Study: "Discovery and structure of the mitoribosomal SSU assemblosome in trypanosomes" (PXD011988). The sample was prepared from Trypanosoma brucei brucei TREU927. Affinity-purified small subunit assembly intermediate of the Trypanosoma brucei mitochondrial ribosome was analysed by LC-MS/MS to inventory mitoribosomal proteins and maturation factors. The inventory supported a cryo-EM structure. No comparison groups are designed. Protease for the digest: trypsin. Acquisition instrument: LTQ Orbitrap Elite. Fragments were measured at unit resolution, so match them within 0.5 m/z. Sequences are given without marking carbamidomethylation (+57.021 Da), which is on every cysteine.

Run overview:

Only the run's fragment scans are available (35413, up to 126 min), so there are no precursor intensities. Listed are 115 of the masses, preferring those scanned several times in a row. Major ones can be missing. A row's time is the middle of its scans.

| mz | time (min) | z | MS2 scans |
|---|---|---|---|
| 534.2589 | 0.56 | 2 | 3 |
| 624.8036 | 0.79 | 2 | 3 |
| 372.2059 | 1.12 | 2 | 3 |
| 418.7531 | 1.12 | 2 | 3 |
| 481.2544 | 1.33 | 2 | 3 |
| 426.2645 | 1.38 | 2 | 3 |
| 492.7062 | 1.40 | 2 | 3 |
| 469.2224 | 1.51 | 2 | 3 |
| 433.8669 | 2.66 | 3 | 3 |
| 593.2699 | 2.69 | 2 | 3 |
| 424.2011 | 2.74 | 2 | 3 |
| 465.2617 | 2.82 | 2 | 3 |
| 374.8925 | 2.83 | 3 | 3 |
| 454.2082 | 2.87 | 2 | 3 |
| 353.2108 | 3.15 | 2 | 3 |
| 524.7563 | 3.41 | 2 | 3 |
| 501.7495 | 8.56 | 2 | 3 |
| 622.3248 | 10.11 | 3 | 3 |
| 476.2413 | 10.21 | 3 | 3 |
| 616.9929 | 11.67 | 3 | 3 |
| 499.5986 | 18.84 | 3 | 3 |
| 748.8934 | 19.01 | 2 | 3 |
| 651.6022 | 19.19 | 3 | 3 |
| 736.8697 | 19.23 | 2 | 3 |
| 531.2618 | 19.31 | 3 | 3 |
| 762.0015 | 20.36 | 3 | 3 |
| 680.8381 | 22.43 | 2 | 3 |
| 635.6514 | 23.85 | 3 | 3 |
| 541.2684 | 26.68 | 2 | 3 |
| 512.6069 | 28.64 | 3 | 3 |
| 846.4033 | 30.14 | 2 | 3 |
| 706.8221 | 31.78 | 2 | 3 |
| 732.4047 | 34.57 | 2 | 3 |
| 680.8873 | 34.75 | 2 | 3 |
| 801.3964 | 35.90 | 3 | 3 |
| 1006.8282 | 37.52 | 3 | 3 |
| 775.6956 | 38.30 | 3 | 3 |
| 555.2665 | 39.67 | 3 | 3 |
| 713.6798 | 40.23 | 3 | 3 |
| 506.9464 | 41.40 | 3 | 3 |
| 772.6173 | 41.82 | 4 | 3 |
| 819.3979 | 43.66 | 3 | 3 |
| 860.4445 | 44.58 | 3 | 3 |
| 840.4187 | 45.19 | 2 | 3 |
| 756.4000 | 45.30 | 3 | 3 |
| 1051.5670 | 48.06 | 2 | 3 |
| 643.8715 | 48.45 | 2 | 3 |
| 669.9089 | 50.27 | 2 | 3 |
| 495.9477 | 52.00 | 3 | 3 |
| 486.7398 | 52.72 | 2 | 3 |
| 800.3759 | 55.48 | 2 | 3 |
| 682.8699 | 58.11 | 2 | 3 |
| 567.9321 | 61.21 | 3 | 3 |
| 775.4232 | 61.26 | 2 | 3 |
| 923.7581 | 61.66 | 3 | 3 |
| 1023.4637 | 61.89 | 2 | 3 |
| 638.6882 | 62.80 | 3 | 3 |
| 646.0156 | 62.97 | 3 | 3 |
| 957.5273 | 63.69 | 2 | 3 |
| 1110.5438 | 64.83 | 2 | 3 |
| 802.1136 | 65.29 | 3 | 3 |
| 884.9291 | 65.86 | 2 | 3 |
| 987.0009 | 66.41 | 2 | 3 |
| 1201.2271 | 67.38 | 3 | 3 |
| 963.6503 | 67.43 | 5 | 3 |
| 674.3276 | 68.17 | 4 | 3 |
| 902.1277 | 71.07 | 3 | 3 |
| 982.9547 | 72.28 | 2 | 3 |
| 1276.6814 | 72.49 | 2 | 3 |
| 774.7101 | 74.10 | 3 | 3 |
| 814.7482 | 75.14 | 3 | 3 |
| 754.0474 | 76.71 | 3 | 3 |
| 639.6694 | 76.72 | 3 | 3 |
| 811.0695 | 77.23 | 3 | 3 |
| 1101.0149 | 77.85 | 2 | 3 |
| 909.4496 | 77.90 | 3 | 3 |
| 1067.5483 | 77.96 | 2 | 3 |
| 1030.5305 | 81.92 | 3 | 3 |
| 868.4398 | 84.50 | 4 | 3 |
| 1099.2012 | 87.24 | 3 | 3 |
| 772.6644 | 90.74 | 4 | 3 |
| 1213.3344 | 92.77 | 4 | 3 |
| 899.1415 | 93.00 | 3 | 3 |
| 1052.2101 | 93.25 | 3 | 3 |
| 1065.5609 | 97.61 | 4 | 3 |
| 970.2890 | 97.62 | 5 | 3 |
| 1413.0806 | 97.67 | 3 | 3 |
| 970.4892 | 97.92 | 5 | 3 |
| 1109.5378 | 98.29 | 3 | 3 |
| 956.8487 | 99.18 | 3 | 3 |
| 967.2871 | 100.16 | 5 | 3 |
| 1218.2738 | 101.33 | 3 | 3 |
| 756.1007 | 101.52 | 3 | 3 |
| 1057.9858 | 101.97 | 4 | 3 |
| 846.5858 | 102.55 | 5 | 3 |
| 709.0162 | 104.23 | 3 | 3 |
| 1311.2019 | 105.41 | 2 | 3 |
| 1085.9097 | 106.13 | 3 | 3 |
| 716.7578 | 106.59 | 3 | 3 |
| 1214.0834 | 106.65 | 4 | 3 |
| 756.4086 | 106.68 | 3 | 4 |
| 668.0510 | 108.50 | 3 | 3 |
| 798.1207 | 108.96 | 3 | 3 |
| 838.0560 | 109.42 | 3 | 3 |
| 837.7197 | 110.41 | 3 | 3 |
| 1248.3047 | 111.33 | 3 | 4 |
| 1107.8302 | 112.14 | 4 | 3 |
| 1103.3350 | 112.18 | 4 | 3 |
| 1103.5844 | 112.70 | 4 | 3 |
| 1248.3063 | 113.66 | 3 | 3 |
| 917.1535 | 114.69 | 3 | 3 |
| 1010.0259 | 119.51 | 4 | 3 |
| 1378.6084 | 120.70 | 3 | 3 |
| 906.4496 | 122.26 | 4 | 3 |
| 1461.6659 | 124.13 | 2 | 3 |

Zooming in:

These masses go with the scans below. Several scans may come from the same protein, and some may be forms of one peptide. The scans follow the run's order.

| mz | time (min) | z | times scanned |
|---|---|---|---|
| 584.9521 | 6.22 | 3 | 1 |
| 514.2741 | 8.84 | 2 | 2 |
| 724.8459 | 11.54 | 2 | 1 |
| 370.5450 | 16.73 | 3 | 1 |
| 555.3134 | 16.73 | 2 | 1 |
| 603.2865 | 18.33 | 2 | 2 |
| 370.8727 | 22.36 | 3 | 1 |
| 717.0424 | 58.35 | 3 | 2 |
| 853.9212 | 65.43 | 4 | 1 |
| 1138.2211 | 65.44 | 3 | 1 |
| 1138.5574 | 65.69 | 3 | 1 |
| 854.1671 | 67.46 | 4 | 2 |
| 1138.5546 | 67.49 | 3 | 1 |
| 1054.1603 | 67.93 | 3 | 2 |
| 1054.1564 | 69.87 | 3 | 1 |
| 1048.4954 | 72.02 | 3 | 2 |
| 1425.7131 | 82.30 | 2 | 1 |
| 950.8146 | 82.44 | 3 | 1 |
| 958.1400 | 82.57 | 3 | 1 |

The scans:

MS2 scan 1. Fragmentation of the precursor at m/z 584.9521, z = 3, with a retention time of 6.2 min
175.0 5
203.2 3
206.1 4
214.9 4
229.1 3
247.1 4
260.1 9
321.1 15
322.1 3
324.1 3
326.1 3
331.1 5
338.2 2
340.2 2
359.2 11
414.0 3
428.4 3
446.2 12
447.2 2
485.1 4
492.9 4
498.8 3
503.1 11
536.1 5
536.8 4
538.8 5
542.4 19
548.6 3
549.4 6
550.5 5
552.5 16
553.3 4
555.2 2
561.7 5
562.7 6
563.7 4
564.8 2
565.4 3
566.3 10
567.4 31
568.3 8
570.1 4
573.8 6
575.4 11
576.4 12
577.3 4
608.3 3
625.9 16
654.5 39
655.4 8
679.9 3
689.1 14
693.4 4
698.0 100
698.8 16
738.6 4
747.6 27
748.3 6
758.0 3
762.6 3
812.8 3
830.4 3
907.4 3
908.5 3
Likeliest peptide: GAMVSGSSAPQTAPAHQR (99%)
Peak labels: 260.1 (b3+), 359.2 (b4+), 446.2 (b5+), 447.2 (b5+ isotope), 503.1 (b6+ or y9++), 538.8 (y10++), 542.4 (y16+++), 566.3 (y17+++), 608.3 (y5+), 625.9 (y12++), 654.5 (y13++), 698.0 (y14++), 747.6 (y15++), 748.3 (b9+), 908.5 (y8+)

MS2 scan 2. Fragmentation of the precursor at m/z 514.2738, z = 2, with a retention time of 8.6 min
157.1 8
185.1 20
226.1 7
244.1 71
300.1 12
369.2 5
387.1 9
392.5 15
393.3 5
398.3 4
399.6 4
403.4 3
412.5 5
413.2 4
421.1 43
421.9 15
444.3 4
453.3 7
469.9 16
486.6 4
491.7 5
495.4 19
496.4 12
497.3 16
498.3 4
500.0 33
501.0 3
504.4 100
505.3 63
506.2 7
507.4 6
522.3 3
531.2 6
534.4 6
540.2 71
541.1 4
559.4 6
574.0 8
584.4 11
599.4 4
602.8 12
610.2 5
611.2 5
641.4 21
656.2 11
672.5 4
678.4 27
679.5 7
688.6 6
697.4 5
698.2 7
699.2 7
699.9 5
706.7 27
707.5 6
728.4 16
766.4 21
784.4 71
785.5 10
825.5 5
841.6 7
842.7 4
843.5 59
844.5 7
Likeliest peptide: LADSGSPGVPK (99%)
Peak labels: 157.1 (a2+), 185.1 (b2+), 226.1 (y2-H2O+), 244.1 (y2+), 300.1 (b3+), 369.2 (b4-H2O+), 387.1 (b4+), 444.3 (b5+), 497.3 (y5+), 498.3 (y5+ isotope), 531.2 (b6+), 584.4 (y6+), 610.2 (b7-H2O+), 641.4 (y7+), 728.4 (y8+), 766.4 (b9-H2O+), 784.4 (b9+), 785.5 (b9+ isotope), 825.5 (y9-H2O+), 843.5 (y9+), 844.5 (y9+ isotope)

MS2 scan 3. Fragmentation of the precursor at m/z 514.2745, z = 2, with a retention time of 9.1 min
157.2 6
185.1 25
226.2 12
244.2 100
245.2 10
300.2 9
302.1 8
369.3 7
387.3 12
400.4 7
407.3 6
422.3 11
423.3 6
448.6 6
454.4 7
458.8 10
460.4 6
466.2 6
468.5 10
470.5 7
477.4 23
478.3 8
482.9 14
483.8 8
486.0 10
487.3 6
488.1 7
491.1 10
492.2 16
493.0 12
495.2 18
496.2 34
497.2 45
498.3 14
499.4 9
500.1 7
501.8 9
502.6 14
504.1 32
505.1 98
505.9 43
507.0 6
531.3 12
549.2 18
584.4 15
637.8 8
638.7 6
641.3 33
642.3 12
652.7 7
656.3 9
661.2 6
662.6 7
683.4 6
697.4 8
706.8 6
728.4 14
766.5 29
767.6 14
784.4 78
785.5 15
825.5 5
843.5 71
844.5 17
Same precursor as scan 2. Recurring here: that scan's b6+, b9+, y2+, y5+, y6+, y7+, y8+ and y9+.
Likeliest peptide: LADSGSPGVPK (99%)
Peak labels: 157.2 (a2+), 185.1 (b2+), 226.2 (y2-H2O+), 244.2 (y2+), 300.2 (b3+), 369.3 (b4-H2O+), 387.3 (b4+), 400.4 (y4+), 422.3 (y9++), 497.2 (y5+), 498.3 (y5+ isotope), 505.1 (precursor-H2O++), 531.3 (b6+), 584.4 (y6+), 641.3 (y7+), 642.3 (y7+ isotope), 728.4 (y8+), 766.5 (b9-H2O+), 767.6 (b9-H2O+ isotope), 784.4 (b9+), 785.5 (b9+ isotope), 825.5 (y9-H2O+), 843.5 (y9+), 844.5 (y9+ isotope)

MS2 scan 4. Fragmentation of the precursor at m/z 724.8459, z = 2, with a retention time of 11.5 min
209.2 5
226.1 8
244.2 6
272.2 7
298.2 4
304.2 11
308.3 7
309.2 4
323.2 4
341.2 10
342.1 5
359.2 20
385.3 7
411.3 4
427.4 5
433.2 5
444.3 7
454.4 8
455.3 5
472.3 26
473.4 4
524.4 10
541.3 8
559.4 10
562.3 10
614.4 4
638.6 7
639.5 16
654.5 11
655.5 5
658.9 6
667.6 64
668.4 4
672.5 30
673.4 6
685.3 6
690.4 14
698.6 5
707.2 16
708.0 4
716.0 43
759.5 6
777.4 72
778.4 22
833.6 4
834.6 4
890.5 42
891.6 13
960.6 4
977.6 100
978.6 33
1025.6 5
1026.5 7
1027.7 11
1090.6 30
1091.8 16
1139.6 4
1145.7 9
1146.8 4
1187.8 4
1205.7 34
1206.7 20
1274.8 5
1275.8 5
Likeliest peptide: DKDISLSQEEER (99%)
Peak labels: 244.2 (b2+), 304.2 (y2+), 341.2 (b3-H2O+), 359.2 (b3+), 433.2 (y3+), 444.3 (a4+), 454.4 (b4-H2O+), 472.3 (b4+), 473.4 (b4+ isotope), 541.3 (b5-H2O+), 559.4 (b5+), 562.3 (y4+), 654.5 (b6-H2O+), 667.6 (y11++), 672.5 (b6+), 690.4 (y5+), 716.0 (precursor-H2O++), 777.4 (y6+), 778.4 (y6+ isotope), 890.5 (y7+), 891.6 (y7+ isotope), 960.6 (y8-NH3+), 977.6 (y8+), 978.6 (y8+ isotope), 1090.6 (y9+), 1091.8 (y9+ isotope), 1145.7 (b10+), 1146.8 (b10+ isotope), 1205.7 (y10+), 1206.7 (y10+ isotope)

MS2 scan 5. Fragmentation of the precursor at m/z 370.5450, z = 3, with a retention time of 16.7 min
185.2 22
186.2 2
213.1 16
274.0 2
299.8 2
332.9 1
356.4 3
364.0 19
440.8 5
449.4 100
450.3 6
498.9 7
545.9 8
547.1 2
Likeliest peptide: LVWVNSHVR (99%)
Peak labels: 185.2 (a2+), 213.1 (b2+), 299.8 (y7+++), 356.4 (y6++), 449.4 (y7++), 498.9 (y8++)

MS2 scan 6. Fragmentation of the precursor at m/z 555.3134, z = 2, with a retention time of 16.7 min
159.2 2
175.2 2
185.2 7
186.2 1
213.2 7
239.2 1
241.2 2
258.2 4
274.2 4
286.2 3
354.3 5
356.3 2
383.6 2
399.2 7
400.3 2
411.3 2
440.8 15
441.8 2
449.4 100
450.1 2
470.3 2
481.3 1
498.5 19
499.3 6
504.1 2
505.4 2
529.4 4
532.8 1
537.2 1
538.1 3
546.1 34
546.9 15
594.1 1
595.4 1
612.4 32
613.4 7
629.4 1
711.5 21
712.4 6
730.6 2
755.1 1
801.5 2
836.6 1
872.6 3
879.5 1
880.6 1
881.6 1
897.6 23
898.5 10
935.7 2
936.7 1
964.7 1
Likeliest peptide: LVWVNSHVR (99%)
Peak labels: 159.2 (immonium W), 175.2 (y1+), 185.2 (a2+), 213.2 (b2+), 274.2 (y2+), 399.2 (b3+), 400.3 (b3+ isotope), 411.3 (y3+), 449.4 (y7++), 470.3 (a4+), 498.5 (b4+ or y4+), 546.1 (precursor-H2O++), 612.4 (y5+), 613.4 (y5+ isotope), 711.5 (y6+), 712.4 (y6+ isotope), 897.6 (y7+), 898.5 (y7+ isotope), 935.7 (b8+), 936.7 (b8+ isotope)

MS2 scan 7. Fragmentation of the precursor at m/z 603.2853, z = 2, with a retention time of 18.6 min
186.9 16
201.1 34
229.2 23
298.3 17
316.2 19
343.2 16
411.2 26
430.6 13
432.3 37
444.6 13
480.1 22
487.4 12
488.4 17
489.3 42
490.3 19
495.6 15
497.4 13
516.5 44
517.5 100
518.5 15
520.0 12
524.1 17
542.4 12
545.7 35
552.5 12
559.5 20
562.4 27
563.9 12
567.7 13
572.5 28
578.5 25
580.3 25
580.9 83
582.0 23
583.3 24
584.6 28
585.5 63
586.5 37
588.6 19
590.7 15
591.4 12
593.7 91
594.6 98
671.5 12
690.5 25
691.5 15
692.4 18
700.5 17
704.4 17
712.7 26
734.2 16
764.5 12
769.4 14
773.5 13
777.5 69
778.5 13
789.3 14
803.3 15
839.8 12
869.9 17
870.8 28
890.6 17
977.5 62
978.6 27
Against scan 4, the neutral mass is about 243.12 Da lighter. The peaks in common include scan 4's y4+, y5+, y6+, y7+ and y8+. Shifted by that mass, divided by the ion's charge: that scan's b4+ to 229.2 (b2+ here), b5+ to 316.2 (b3+ here), y11++ to 545.7 (y9++ here).
Likeliest peptide: DISLSQEEER (95%)
Peak labels: 201.1 (a2+), 229.2 (b2+), 298.3 (b3-H2O+), 316.2 (b3+), 411.2 (b4-H2O+), 489.3 (y8++), 516.5 (b5+), 545.7 (y9++), 562.4 (y4+), 594.6 (precursor-H2O++), 690.5 (y5+), 773.5 (b7+), 777.5 (y6+), 778.5 (y6+ isotope), 890.6 (y7+), 977.5 (y8+), 978.6 (y8+ isotope)

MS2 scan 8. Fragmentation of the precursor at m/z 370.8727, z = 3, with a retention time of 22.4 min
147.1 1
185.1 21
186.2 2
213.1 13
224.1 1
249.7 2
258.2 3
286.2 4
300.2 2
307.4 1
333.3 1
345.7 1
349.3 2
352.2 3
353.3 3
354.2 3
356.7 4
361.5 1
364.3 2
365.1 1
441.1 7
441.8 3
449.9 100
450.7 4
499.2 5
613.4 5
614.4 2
Compared with scan 5, this peptide measures about 0.98 Da heavier. Shared peaks include that scan's b2+, y6++, y7++ and y8++.
Likeliest peptide: LVWVN(deam)SHVR (95%)
Peak labels: 185.1 (a2+), 213.1 (b2+), 356.7 (y6++), 449.9 (y7++), 499.2 (y8++)

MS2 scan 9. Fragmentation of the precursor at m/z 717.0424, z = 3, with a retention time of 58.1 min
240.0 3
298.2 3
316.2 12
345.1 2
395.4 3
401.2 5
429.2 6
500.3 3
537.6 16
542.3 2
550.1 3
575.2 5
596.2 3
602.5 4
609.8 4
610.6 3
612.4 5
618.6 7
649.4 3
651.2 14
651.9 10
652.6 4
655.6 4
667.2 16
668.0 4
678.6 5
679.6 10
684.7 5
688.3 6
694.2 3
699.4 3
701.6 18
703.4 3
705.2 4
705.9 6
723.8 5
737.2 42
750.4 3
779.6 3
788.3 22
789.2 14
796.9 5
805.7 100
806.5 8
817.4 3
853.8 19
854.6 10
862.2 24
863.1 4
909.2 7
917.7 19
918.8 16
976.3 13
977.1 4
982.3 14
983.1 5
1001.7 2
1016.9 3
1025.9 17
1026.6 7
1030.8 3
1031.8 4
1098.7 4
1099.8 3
Likeliest peptide: VSEQMELPHPVIPQLFER (99%)
Peak labels: 298.2 (b3-H2O+), 316.2 (b3+), 575.2 (b5+), 618.6 (y10++), 667.2 (y11++), 788.3 (y13++), 817.4 (b7+), 853.8 (y14++), 917.7 (y15++), 982.3 (y16++), 1001.7 (y8+), 1025.9 (y17++), 1098.7 (y9+), 1099.8 (y9+ isotope)

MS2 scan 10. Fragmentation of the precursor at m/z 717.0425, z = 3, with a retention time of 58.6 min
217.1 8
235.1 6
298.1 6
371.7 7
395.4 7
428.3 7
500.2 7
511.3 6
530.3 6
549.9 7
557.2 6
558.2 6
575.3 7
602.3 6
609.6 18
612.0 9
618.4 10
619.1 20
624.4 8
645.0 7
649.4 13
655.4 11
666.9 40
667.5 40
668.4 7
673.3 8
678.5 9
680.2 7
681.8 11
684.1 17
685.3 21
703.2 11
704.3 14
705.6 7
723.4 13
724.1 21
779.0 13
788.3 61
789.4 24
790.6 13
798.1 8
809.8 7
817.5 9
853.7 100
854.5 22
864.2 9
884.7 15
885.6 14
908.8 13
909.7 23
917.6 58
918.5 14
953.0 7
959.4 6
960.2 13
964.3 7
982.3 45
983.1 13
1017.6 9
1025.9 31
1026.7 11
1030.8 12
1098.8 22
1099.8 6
The same precursor as scan 9. Shared peaks include scan 9's y9+, y10++, y11++, y13++, y14++, y15++, y16++ and y17++.
Likeliest peptide: VSEQMELPHPVIPQLFER (99%)
Peak labels: 298.1 (b3-H2O+), 395.4 (y6++), 549.9 (y9++), 557.2 (b5-H2O+), 575.3 (b5+), 618.4 (y10++), 624.4 (b11++), 666.9 (y11++), 684.1 (y17+++), 704.3 (b6+), 723.4 (y12++), 779.0 (y13-H2O++), 788.3 (y13++), 817.5 (b7+), 853.7 (y14++), 917.6 (y15++), 982.3 (y16++), 1025.9 (y17++), 1098.8 (y9+), 1099.8 (y9+ isotope)

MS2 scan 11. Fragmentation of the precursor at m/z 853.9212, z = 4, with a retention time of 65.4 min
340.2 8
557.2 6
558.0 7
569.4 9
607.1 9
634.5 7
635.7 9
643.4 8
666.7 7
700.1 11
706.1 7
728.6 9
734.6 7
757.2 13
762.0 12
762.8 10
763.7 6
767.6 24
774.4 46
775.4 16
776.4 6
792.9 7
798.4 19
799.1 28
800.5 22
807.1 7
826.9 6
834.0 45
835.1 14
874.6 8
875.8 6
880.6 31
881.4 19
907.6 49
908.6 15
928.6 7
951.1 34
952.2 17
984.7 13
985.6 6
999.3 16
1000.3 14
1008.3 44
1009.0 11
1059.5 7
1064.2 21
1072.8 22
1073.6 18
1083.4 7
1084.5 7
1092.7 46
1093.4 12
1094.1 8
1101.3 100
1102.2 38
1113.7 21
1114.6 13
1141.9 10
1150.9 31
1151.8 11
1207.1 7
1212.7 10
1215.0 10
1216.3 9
Likeliest peptide: IRELMMPLEVGENSFAANGQATHGNLFYFR (90%)
Peak labels: 557.2 (b9++), 607.1 (b10++), 634.5 (y17+++), 635.7 (b11++), 643.4 (b5+), 700.1 (b12++), 706.1 (y12++), 734.6 (y20+++), 757.2 (b13++ or b6-NH3+), 767.6 (y21+++), 774.4 (b6+), 775.4 (b6+ isotope), 798.4 (y14++), 800.5 (b14++), 834.0 (y15++), 880.6 (y24+++), 907.6 (y16++), 951.1 (y17++), 984.7 (b8+), 985.6 (b8+ isotope), 1008.3 (y18++), 1072.8 (y19++), 1101.3 (y20++), 1113.7 (b9+), 1114.6 (b9+ isotope), 1150.9 (y21++), 1212.7 (b10+), 1215.0 (y22++)

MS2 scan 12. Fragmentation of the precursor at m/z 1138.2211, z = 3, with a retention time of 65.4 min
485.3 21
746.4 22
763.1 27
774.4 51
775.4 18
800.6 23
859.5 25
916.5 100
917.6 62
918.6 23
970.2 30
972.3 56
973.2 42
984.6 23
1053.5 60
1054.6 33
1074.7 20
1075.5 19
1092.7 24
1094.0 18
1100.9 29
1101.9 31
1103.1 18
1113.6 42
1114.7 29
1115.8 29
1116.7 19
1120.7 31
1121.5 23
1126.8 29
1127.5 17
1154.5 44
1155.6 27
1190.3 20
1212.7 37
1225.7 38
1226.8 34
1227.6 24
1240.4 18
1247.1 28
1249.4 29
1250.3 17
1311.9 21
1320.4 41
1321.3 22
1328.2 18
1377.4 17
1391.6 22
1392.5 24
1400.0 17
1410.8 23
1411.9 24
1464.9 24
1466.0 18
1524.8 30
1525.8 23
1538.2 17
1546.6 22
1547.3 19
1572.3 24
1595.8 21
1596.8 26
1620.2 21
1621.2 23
The same neutral mass as scan 11, at another charge and at about the same time. Shared peaks include scan 11's b6+, b8+, b9+, b10+ and b14++.
Likeliest peptide: IRELMMPLEVGENSFAANGQATHGNLFYFR (99%)
Peak labels: 485.3 (y3+), 746.4 (a6+), 763.1 (y13++), 774.4 (b6+), 775.4 (b6+ isotope), 800.6 (b14++), 859.5 (y6+), 916.5 (y7+), 917.6 (y7+ isotope), 984.6 (b8+), 1053.5 (y8+), 1054.6 (y8+ isotope), 1100.9 (y29+++ or y20++), 1113.6 (b9+), 1114.7 (b9+ isotope), 1154.5 (y9+), 1155.6 (y9+ isotope), 1212.7 (b10+), 1225.7 (y10+), 1226.8 (y10+ isotope), 1249.4 (b23++), 1320.4 (y24++), 1410.8 (y12+), 1411.9 (y12+ isotope), 1464.9 (b27++), 1524.8 (y13+), 1525.8 (y13+ isotope), 1546.6 (b28++), 1572.3 (y28++), 1595.8 (y14+), 1596.8 (y14+ isotope)

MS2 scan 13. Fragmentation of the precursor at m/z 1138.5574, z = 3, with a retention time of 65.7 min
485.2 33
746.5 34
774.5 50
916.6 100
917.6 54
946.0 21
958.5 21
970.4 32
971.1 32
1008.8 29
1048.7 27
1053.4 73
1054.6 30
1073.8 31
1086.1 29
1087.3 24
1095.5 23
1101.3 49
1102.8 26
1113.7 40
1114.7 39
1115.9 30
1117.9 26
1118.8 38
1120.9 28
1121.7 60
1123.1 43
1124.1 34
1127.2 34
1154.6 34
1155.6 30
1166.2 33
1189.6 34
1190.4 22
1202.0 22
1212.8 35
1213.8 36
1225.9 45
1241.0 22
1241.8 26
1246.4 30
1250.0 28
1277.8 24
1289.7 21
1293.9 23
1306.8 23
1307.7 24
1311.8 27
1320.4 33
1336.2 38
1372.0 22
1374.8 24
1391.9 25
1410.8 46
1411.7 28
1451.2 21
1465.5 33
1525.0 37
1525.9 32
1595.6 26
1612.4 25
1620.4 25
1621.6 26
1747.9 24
Likeliest peptide: IRELMMPLEVGENSFAAN(deam)GQATHGNLFYFR (40%) / IRELMMPLEVGENSFAANGQATHGNLFYFR as its M+1 isotope (20%) / IRELMMPLEVGEN(deam)SFAANGQATHGNLFYFR (15%)
Peak labels (first sequence): 485.2 (y3+), 774.5 (b6+), 916.6 (y7+), 917.6 (y7+ isotope), 1008.8 (y18++), 1053.4 (y8+), 1054.6 (y8+ isotope), 1086.1 (b20-H2O++), 1101.3 (y29+++ or y20++), 1113.7 (b9+), 1121.7 (b21-H2O++), 1154.6 (y9+), 1155.6 (y9+ isotope), 1212.8 (b10+), 1225.9 (y10+), 1241.8 (a11+), 1250.0 (b23++), 1311.8 (y24-H2O++), 1391.9 (b26++), 1410.8 (y12+), 1411.7 (y12+ isotope), 1465.5 (b27++), 1620.4 (b29++)

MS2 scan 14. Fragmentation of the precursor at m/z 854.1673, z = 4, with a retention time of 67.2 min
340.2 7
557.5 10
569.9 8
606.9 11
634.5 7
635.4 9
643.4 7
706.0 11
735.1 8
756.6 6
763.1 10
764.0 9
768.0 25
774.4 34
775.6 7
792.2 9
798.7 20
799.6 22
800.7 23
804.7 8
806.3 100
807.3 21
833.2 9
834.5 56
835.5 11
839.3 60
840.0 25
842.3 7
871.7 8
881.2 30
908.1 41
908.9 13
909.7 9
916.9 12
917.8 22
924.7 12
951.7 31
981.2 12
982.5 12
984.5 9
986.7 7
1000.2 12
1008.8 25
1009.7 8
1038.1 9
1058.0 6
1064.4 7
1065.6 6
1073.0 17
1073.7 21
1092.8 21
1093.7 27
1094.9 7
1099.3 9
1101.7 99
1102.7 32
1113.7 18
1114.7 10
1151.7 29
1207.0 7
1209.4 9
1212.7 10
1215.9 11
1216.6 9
Relative to scan 11, this peptide measures about 0.98 Da heavier. The peaks in common include scan 11's b11++, b14++, y12++, y16++, y18++, y19++, y20++ and y21+++.
Likeliest peptide: IRELMMPLEVGENSFAAN(deam)GQATHGNLFYFR (75%) / IRELMMPLEVGENSFAANGQATHGN(deam)LFYFR (15%)
Peak labels (first sequence): 557.5 (b9++), 606.9 (b10++), 635.4 (b11++), 643.4 (b5+), 706.0 (y12++), 768.0 (y21+++), 774.4 (b6+), 775.6 (b6+ isotope), 800.7 (b14++), 834.5 (y15++), 871.7 (b7+), 881.2 (y24+++), 908.1 (y16++), 909.7 (b16++), 924.7 (y25+++), 951.7 (y17++), 984.5 (b8+), 1008.8 (y18++), 1073.0 (y19++), 1101.7 (y20++), 1113.7 (b9+), 1114.7 (b9+ isotope), 1212.7 (b10+), 1215.9 (y22++)

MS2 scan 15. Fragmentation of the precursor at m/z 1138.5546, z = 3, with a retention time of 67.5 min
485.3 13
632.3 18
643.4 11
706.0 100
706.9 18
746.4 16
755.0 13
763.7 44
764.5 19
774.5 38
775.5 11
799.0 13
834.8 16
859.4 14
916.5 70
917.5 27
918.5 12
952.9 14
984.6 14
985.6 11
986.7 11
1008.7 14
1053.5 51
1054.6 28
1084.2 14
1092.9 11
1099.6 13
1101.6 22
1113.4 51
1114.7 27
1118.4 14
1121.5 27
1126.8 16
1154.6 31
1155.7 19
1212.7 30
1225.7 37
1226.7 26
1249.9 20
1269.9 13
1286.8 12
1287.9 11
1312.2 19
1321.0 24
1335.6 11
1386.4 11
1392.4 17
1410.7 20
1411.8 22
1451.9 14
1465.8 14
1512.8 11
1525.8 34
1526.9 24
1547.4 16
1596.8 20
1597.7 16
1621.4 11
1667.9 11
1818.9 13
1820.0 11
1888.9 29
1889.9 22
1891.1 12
Relative to scan 11, this peptide measures about 0.99 Da heavier. Shared peaks include scan 11's b5+, b6+, b8+, b9+, b10+, y12++, y18++ and y20++.
Likeliest peptide: IRELMMPLEVGENSFAAN(deam)GQATHGNLFYFR (98%)
Peak labels: 485.3 (y3+), 632.3 (y4+), 643.4 (b5+), 706.0 (y12++), 746.4 (a6+), 763.7 (y13++), 774.5 (b6+), 775.5 (b6+ isotope), 799.0 (y14++), 834.8 (y15++), 859.4 (y6+), 916.5 (y7+), 917.5 (y7+ isotope), 984.6 (b8+), 985.6 (b8+ isotope), 1008.7 (y18++), 1053.5 (y8+), 1054.6 (y8+ isotope), 1101.6 (y20++), 1113.4 (b9+), 1154.6 (y9+), 1155.7 (y9+ isotope), 1212.7 (b10+), 1225.7 (y10+), 1226.7 (y10+ isotope), 1249.9 (b23++), 1321.0 (y24++), 1335.6 (b25++ or y11-H2O+), 1386.4 (y25++), 1410.7 (y12+), 1411.8 (y12+ isotope), 1451.9 (y26++), 1512.8 (b13+), 1525.8 (y13+), 1526.9 (y13+ isotope), 1596.8 (y14+), 1597.7 (y14+ isotope), 1667.9 (y15+), 1888.9 (b17+), 1889.9 (b17+ isotope)

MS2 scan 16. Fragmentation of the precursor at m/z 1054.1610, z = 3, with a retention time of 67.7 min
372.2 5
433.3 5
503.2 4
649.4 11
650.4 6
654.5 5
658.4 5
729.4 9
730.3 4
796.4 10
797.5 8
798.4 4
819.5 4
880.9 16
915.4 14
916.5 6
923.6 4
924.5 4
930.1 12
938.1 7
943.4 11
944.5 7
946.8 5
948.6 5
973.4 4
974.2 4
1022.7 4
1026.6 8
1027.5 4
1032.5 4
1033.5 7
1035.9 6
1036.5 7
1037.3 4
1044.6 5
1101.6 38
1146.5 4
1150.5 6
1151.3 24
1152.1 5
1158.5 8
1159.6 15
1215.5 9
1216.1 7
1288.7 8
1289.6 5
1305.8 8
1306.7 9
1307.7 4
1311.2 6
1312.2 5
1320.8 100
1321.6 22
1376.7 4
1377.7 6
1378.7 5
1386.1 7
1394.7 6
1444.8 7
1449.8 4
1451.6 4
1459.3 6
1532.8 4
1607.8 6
Likeliest peptide: ELM(ox)MPLEVGENSFAAN(deam)GQATHGNLFYFR (45%) / ELM(ox)MPLEVGEN(deam)SFAANGQATHGNLFYFR (30%) / ELM(ox)MPLEVGENSFAANGQ(deam)ATHGNLFYFR (5%)
Peak labels (first sequence): 372.2 (b3-H2O+), 503.2 (b4-H2O+), 880.9 (y24+++), 1036.5 (y8-NH3+), 1101.6 (y20++), 1151.3 (y21++ or b22++), 1215.5 (y22++), 1320.8 (y24++), 1386.1 (y25++)

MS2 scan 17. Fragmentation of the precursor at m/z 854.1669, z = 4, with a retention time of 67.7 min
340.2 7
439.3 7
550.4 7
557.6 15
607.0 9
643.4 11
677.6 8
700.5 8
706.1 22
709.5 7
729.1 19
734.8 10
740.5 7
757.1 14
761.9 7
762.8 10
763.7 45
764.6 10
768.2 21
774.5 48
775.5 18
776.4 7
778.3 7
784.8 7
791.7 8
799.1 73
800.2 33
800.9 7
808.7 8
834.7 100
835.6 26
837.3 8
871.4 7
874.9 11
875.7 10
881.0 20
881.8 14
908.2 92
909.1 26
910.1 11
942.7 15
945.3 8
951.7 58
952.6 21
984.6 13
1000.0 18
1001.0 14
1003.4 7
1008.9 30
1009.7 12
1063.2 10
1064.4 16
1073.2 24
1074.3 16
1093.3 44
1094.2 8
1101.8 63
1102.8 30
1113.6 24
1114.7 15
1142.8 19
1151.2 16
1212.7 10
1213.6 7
The same neutral mass as scan 15, at another charge and at about the same time. The peaks in common include that scan's b9+, b10+, y12++, y13++, y14++, y15++, y18++ and y20++.
Likeliest peptide: IRELMMPLEVGENSFAAN(deam)GQATHGNLFYFR (65%) / IRELMMPLEVGENSFAANGQATHGN(deam)LFYFR (15%)
Peak labels (first sequence): 557.6 (b9++), 607.0 (b10++), 643.4 (b5+), 677.6 (y11++), 706.1 (y12++), 734.8 (y20+++), 757.1 (b13++), 763.7 (y13++), 774.5 (b6+), 775.5 (b6+ isotope), 799.1 (y14++), 834.7 (y15++), 871.4 (b7+), 881.0 (y24+++), 908.2 (y16++), 945.3 (b17++), 951.7 (y17++), 984.6 (b8+), 1008.9 (y18++), 1073.2 (y19++), 1101.8 (y20++), 1113.6 (b9+), 1114.7 (b9+ isotope), 1151.2 (y21++), 1212.7 (b10+), 1213.6 (b10+ isotope)

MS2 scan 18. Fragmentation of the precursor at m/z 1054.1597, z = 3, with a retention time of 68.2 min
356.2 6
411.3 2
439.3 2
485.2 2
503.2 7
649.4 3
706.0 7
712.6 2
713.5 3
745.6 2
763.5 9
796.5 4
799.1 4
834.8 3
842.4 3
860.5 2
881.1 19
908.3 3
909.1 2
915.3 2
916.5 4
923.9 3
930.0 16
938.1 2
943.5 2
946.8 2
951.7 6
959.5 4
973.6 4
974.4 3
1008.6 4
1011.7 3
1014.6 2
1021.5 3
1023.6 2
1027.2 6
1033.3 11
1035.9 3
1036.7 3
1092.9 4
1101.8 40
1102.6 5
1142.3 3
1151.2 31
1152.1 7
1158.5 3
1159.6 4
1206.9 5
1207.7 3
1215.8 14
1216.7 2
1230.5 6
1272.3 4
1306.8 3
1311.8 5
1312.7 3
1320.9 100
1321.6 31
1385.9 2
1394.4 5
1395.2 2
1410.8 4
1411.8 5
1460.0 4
Against scan 15, this peptide measures about 253.18 Da lighter. The peaks in common include that scan's y3+, y7+, y12+, y13++, y14++, y18++, y20++ and y24++. Shifted by that mass: scan 15's b9+ to 860.5 (b7+ here), b10+ to 959.5 (b8+ here).
Likeliest peptide: ELMM(ox)PLEVGENSFAAN(deam)GQATHGNLFYFR (95%)
Peak labels: 356.2 (b3-H2O+), 485.2 (y3+), 503.2 (b4-H2O+), 763.5 (y13++), 799.1 (y14++), 860.5 (b7+), 881.1 (y24+++), 916.5 (y7+), 930.0 (y25+++), 951.7 (y17++), 959.5 (b8+), 1008.6 (y18++), 1101.8 (y20++), 1151.2 (y21++), 1215.8 (y22++), 1272.3 (y23++), 1320.9 (y24++), 1394.4 (y25++), 1410.8 (y12+), 1460.0 (y26++)

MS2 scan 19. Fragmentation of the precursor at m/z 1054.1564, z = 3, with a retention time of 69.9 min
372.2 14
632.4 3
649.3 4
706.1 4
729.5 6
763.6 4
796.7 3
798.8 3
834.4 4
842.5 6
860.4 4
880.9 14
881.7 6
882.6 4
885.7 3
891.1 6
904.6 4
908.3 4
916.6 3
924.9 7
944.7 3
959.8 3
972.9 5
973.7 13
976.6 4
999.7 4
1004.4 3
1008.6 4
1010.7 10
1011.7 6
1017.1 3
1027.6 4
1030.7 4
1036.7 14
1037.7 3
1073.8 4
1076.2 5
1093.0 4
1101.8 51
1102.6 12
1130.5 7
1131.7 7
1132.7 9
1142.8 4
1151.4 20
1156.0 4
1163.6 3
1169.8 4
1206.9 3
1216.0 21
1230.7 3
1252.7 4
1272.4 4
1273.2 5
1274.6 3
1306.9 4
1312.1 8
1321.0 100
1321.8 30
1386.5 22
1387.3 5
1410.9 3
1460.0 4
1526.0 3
The same precursor as scan 18, but 2 min later. A modification may sit on another residue here, which would move the fragments between the two sites. Recurring here: scan 18's y7+, y14++, y18++, y20++, y22++, y23++, y24++ and y24+++.
Likeliest peptide: ELM(ox)MPLEVGENSFAAN(deam)GQATHGNLFYFR (95%)
Peak labels: 372.2 (b3-H2O+), 632.4 (y4+), 798.8 (y14++), 834.4 (y15++), 860.4 (b7+), 880.9 (y24+++), 904.6 (b17++), 916.6 (y7+), 973.7 (y26+++), 1008.6 (y18++), 1036.7 (y8-NH3+), 1037.7 (y8-NH3+ isotope), 1101.8 (y20++), 1151.4 (y21++ or b22++), 1216.0 (y22++), 1272.4 (y23++), 1312.1 (y24-H2O++ or y24-NH3++), 1321.0 (y24++), 1386.5 (y25++)

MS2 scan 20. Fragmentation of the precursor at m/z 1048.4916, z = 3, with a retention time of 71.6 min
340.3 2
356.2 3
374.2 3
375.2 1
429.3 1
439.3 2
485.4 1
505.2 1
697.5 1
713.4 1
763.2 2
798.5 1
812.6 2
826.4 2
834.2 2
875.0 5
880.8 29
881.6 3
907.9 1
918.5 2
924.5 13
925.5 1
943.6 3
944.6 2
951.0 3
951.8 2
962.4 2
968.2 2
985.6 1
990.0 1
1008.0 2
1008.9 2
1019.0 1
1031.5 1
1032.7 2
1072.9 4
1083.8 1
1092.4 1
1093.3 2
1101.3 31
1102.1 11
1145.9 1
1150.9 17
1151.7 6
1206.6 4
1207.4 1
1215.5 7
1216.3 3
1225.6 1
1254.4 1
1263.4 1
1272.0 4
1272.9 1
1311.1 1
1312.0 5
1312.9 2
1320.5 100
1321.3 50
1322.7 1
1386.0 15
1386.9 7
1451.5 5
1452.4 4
Relative to scan 11, the neutral mass is about 269.20 Da lighter. Recurring here: that scan's y15++, y19++, y20++, y21++ and y24+++. Moved by the same mass: scan 11's b5+ to 374.2 (b3+ here), b10+ to 943.6 (b8+ here).
Likeliest peptide: ELMMPLEVGENSFAANGQATHGNLFYFR (99%)
Peak labels: 356.2 (b3-H2O+), 374.2 (b3+), 826.4 (b7-H2O+), 834.2 (y15++), 880.8 (y24+++), 924.5 (y25+++), 943.6 (b8+), 944.6 (b8+ isotope), 1072.9 (y19++), 1101.3 (y20++), 1150.9 (y21++), 1272.0 (y23++), 1320.5 (y24++), 1386.0 (y25++), 1451.5 (y26++)

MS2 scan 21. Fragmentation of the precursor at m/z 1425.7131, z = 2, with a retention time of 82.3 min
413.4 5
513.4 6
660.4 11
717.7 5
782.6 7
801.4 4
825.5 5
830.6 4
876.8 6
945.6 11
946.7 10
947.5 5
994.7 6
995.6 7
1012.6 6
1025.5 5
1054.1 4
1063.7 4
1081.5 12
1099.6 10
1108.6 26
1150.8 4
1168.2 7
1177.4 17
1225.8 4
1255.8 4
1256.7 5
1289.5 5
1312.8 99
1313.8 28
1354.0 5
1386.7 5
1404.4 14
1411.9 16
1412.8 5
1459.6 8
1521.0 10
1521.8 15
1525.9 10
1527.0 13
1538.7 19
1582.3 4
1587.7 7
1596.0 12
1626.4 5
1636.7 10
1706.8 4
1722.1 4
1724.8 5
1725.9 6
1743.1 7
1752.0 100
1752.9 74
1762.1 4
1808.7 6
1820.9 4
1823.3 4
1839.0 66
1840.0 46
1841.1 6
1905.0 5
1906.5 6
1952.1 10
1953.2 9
Likeliest peptide: GLIVDGGDGDISPENVGFYDAVTADLIK (90%)
Peak labels: 660.4 (y6+), 830.6 (y8+), 876.8 (y16++), 945.6 (y9+), 994.7 (b11-H2O+), 995.6 (b11-NH3+), 1012.6 (b11+), 1081.5 (b12-H2O+), 1099.6 (b12+), 1108.6 (y10+), 1168.2 (y23-H2O++), 1177.4 (y23++), 1225.8 (y24-H2O++), 1255.8 (y11+), 1312.8 (y12+), 1313.8 (y12+ isotope), 1411.9 (y13+), 1412.8 (y13+ isotope), 1521.8 (b16-NH3+), 1525.9 (y14+), 1538.7 (b16+), 1596.0 (b17+), 1724.8 (b18-H2O+), 1743.1 (b18+), 1752.0 (y16+), 1752.9 (y16+ isotope), 1839.0 (y17+), 1840.0 (y17+ isotope), 1952.1 (y18+), 1953.2 (y18+ isotope)

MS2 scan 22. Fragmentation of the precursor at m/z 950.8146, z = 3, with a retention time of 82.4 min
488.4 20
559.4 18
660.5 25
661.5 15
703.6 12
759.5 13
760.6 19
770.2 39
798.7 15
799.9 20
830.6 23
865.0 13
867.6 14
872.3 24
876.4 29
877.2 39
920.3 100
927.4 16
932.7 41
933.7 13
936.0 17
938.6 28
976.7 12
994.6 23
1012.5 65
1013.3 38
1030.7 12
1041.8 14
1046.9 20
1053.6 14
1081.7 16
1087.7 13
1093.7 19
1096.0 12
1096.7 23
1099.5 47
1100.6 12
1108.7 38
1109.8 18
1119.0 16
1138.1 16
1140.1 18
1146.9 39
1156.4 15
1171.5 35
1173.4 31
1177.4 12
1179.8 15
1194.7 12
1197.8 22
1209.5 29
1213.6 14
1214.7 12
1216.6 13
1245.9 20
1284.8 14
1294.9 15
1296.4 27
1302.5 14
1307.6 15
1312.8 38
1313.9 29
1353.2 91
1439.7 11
Same neutral mass as scan 21, in a different charge state and at about the same time. Recurring here: that scan's b11+, b12+, y6+, y8+, y10+, y12+, y16++ and y23++.
Likeliest peptide: GLIVDGGDGDISPENVGFYDAVTADLIK (90%)
Peak labels: 488.4 (y4+), 559.4 (y5+), 660.5 (y6+), 759.5 (y7+), 770.2 (b16++), 798.7 (b17++), 830.6 (y8+), 872.3 (b18++), 876.4 (y16++), 920.3 (y17++), 976.7 (y18++), 994.6 (b11-H2O+), 1012.5 (b11+), 1013.3 (b11+ isotope), 1046.9 (b21++), 1096.0 (b22++), 1099.5 (b12+), 1100.6 (b12+ isotope), 1108.7 (y10+), 1109.8 (y10+ isotope), 1146.9 (b23++), 1173.4 (b24-H2O++), 1177.4 (y23++), 1296.4 (b26++), 1312.8 (y12+), 1313.9 (y12+ isotope), 1439.7 (b15+)

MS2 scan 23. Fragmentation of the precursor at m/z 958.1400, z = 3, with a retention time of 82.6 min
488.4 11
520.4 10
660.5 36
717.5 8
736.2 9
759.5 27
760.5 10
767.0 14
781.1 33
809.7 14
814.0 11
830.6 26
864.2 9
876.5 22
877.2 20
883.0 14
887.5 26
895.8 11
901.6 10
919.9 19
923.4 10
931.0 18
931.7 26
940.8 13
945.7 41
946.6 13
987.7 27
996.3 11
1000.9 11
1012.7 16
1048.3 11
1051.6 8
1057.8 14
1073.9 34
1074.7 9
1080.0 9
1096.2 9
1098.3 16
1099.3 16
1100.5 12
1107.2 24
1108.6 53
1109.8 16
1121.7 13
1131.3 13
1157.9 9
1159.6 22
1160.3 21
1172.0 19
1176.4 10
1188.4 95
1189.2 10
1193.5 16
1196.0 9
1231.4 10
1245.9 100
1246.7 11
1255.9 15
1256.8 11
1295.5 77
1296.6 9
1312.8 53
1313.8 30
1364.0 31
Compared with scan 22, this peptide measures about 21.98 Da heavier. Shared peaks include that scan's b11+, y4+, y6+, y7+, y8+, y10+ and y12+. Moved by the same mass, divided by the ion's charge: scan 22's b16++ to 781.1, b17++ to 809.7, b18++ to 883.0, b21++ to 1057.8, b22++ to 1107.2.
Likeliest peptide: GLIVDGGDGDISPENVGFYDAVTADLIK plus a sodium ion in place of a proton (+21.982 Da), site not determined (90%)
Peak labels: 488.4 (y4+), 660.5 (y6+), 759.5 (y7+), 760.5 (y7+ isotope), 781.1 (b16++), 809.7 (b17++), 830.6 (y8+), 883.0 (b18++), 887.5 (y16++), 931.0 (y17++), 945.7 (y9+), 946.6 (y9+ isotope), 987.7 (y18++), 1012.7 (b11+), 1057.8 (b21++), 1073.9 (y20++), 1098.3 (b22-H2O++), 1107.2 (b22++), 1108.6 (y10+), 1109.8 (y10+ isotope), 1131.3 (y21++), 1157.9 (b23++), 1159.6 (y22++), 1188.4 (y23++), 1245.9 (y24++), 1255.9 (y11+), 1256.8 (y11+ isotope), 1295.5 (y25++), 1312.8 (y12+), 1313.8 (y12+ isotope), 1364.0 (b27++)

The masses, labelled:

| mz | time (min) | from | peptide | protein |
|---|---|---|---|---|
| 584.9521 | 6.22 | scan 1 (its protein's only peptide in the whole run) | GAMVSGSSAPQTAPAHQR | J domain-containing protein (Q38A91) (rests on one peptide) |
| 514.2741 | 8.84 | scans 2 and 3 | LADSGSPGVPK | Tb08.28F14.630 |
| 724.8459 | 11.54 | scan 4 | DKDISLSQEEER | Tb08.28F14.630 |
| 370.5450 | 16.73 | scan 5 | LVWVNSHVR | Tb08.28F14.630 |
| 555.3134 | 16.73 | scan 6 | LVWVNSHVR | Tb08.28F14.630 |
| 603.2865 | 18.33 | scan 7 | DISLSQEEER | Tb08.28F14.630 |
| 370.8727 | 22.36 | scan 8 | LVWVN(deam)SHVR | Tb08.28F14.630 |
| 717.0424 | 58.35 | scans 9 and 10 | VSEQMELPHPVIPQLFER | Uncharacterized protein (Q38A53) |
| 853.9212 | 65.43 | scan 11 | IRELMMPLEVGENSFAANGQATHGNLFYFR | Tb08.28F14.630 |
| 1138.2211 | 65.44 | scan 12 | IRELMMPLEVGENSFAANGQATHGNLFYFR | Tb08.28F14.630 |
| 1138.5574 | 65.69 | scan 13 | IRELMMPLEVGENSFAAN(deam)GQATHGNLFYFR (only a guess) | Tb08.28F14.630, if the peptide is right |
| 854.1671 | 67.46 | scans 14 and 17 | IRELMMPLEVGENSFAAN(deam)GQATHGNLFYFR (site uncertain) | Tb08.28F14.630 |
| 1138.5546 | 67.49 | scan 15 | IRELMMPLEVGENSFAAN(deam)GQATHGNLFYFR | Tb08.28F14.630 |
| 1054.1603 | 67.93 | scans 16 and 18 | ELMM(ox)PLEVGENSFAAN(deam)GQATHGNLFYFR | Tb08.28F14.630 |
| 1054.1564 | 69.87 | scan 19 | ELM(ox)MPLEVGENSFAAN(deam)GQATHGNLFYFR | Tb08.28F14.630 |
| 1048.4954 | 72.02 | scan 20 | ELMMPLEVGENSFAANGQATHGNLFYFR | Tb08.28F14.630 |
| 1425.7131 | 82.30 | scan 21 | GLIVDGGDGDISPENVGFYDAVTADLIK | Uncharacterized protein (Q38A53) |
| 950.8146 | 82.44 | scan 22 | GLIVDGGDGDISPENVGFYDAVTADLIK | Uncharacterized protein (Q38A53) |
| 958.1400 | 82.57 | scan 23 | GLIVDGGDGDISPENVGFYDAVTADLIK with a sodium ion in place of a proton (+21.982 Da); the site is not settled | Uncharacterized protein (Q38A53) |

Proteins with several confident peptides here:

- Scans 2, 3, 4, 5, 6, 7, 8, 11, 12, 14, 15, 18, 19 and 20: 6 peptides of Ribosomal protein S9 (Tb08.28F14.630, Q57W62). These scans cover residues 22-32, 38-46 and 48-89 of its 443 residues. Scans 13, 16 and 17 may belong here too.
- Scans 9, 10, 21, 22 and 23: 2 peptides of Uncharacterized protein (Tb10.6k15.1200, Q38A53). These scans cover residues 481-498 and 505-532 of its 537 residues.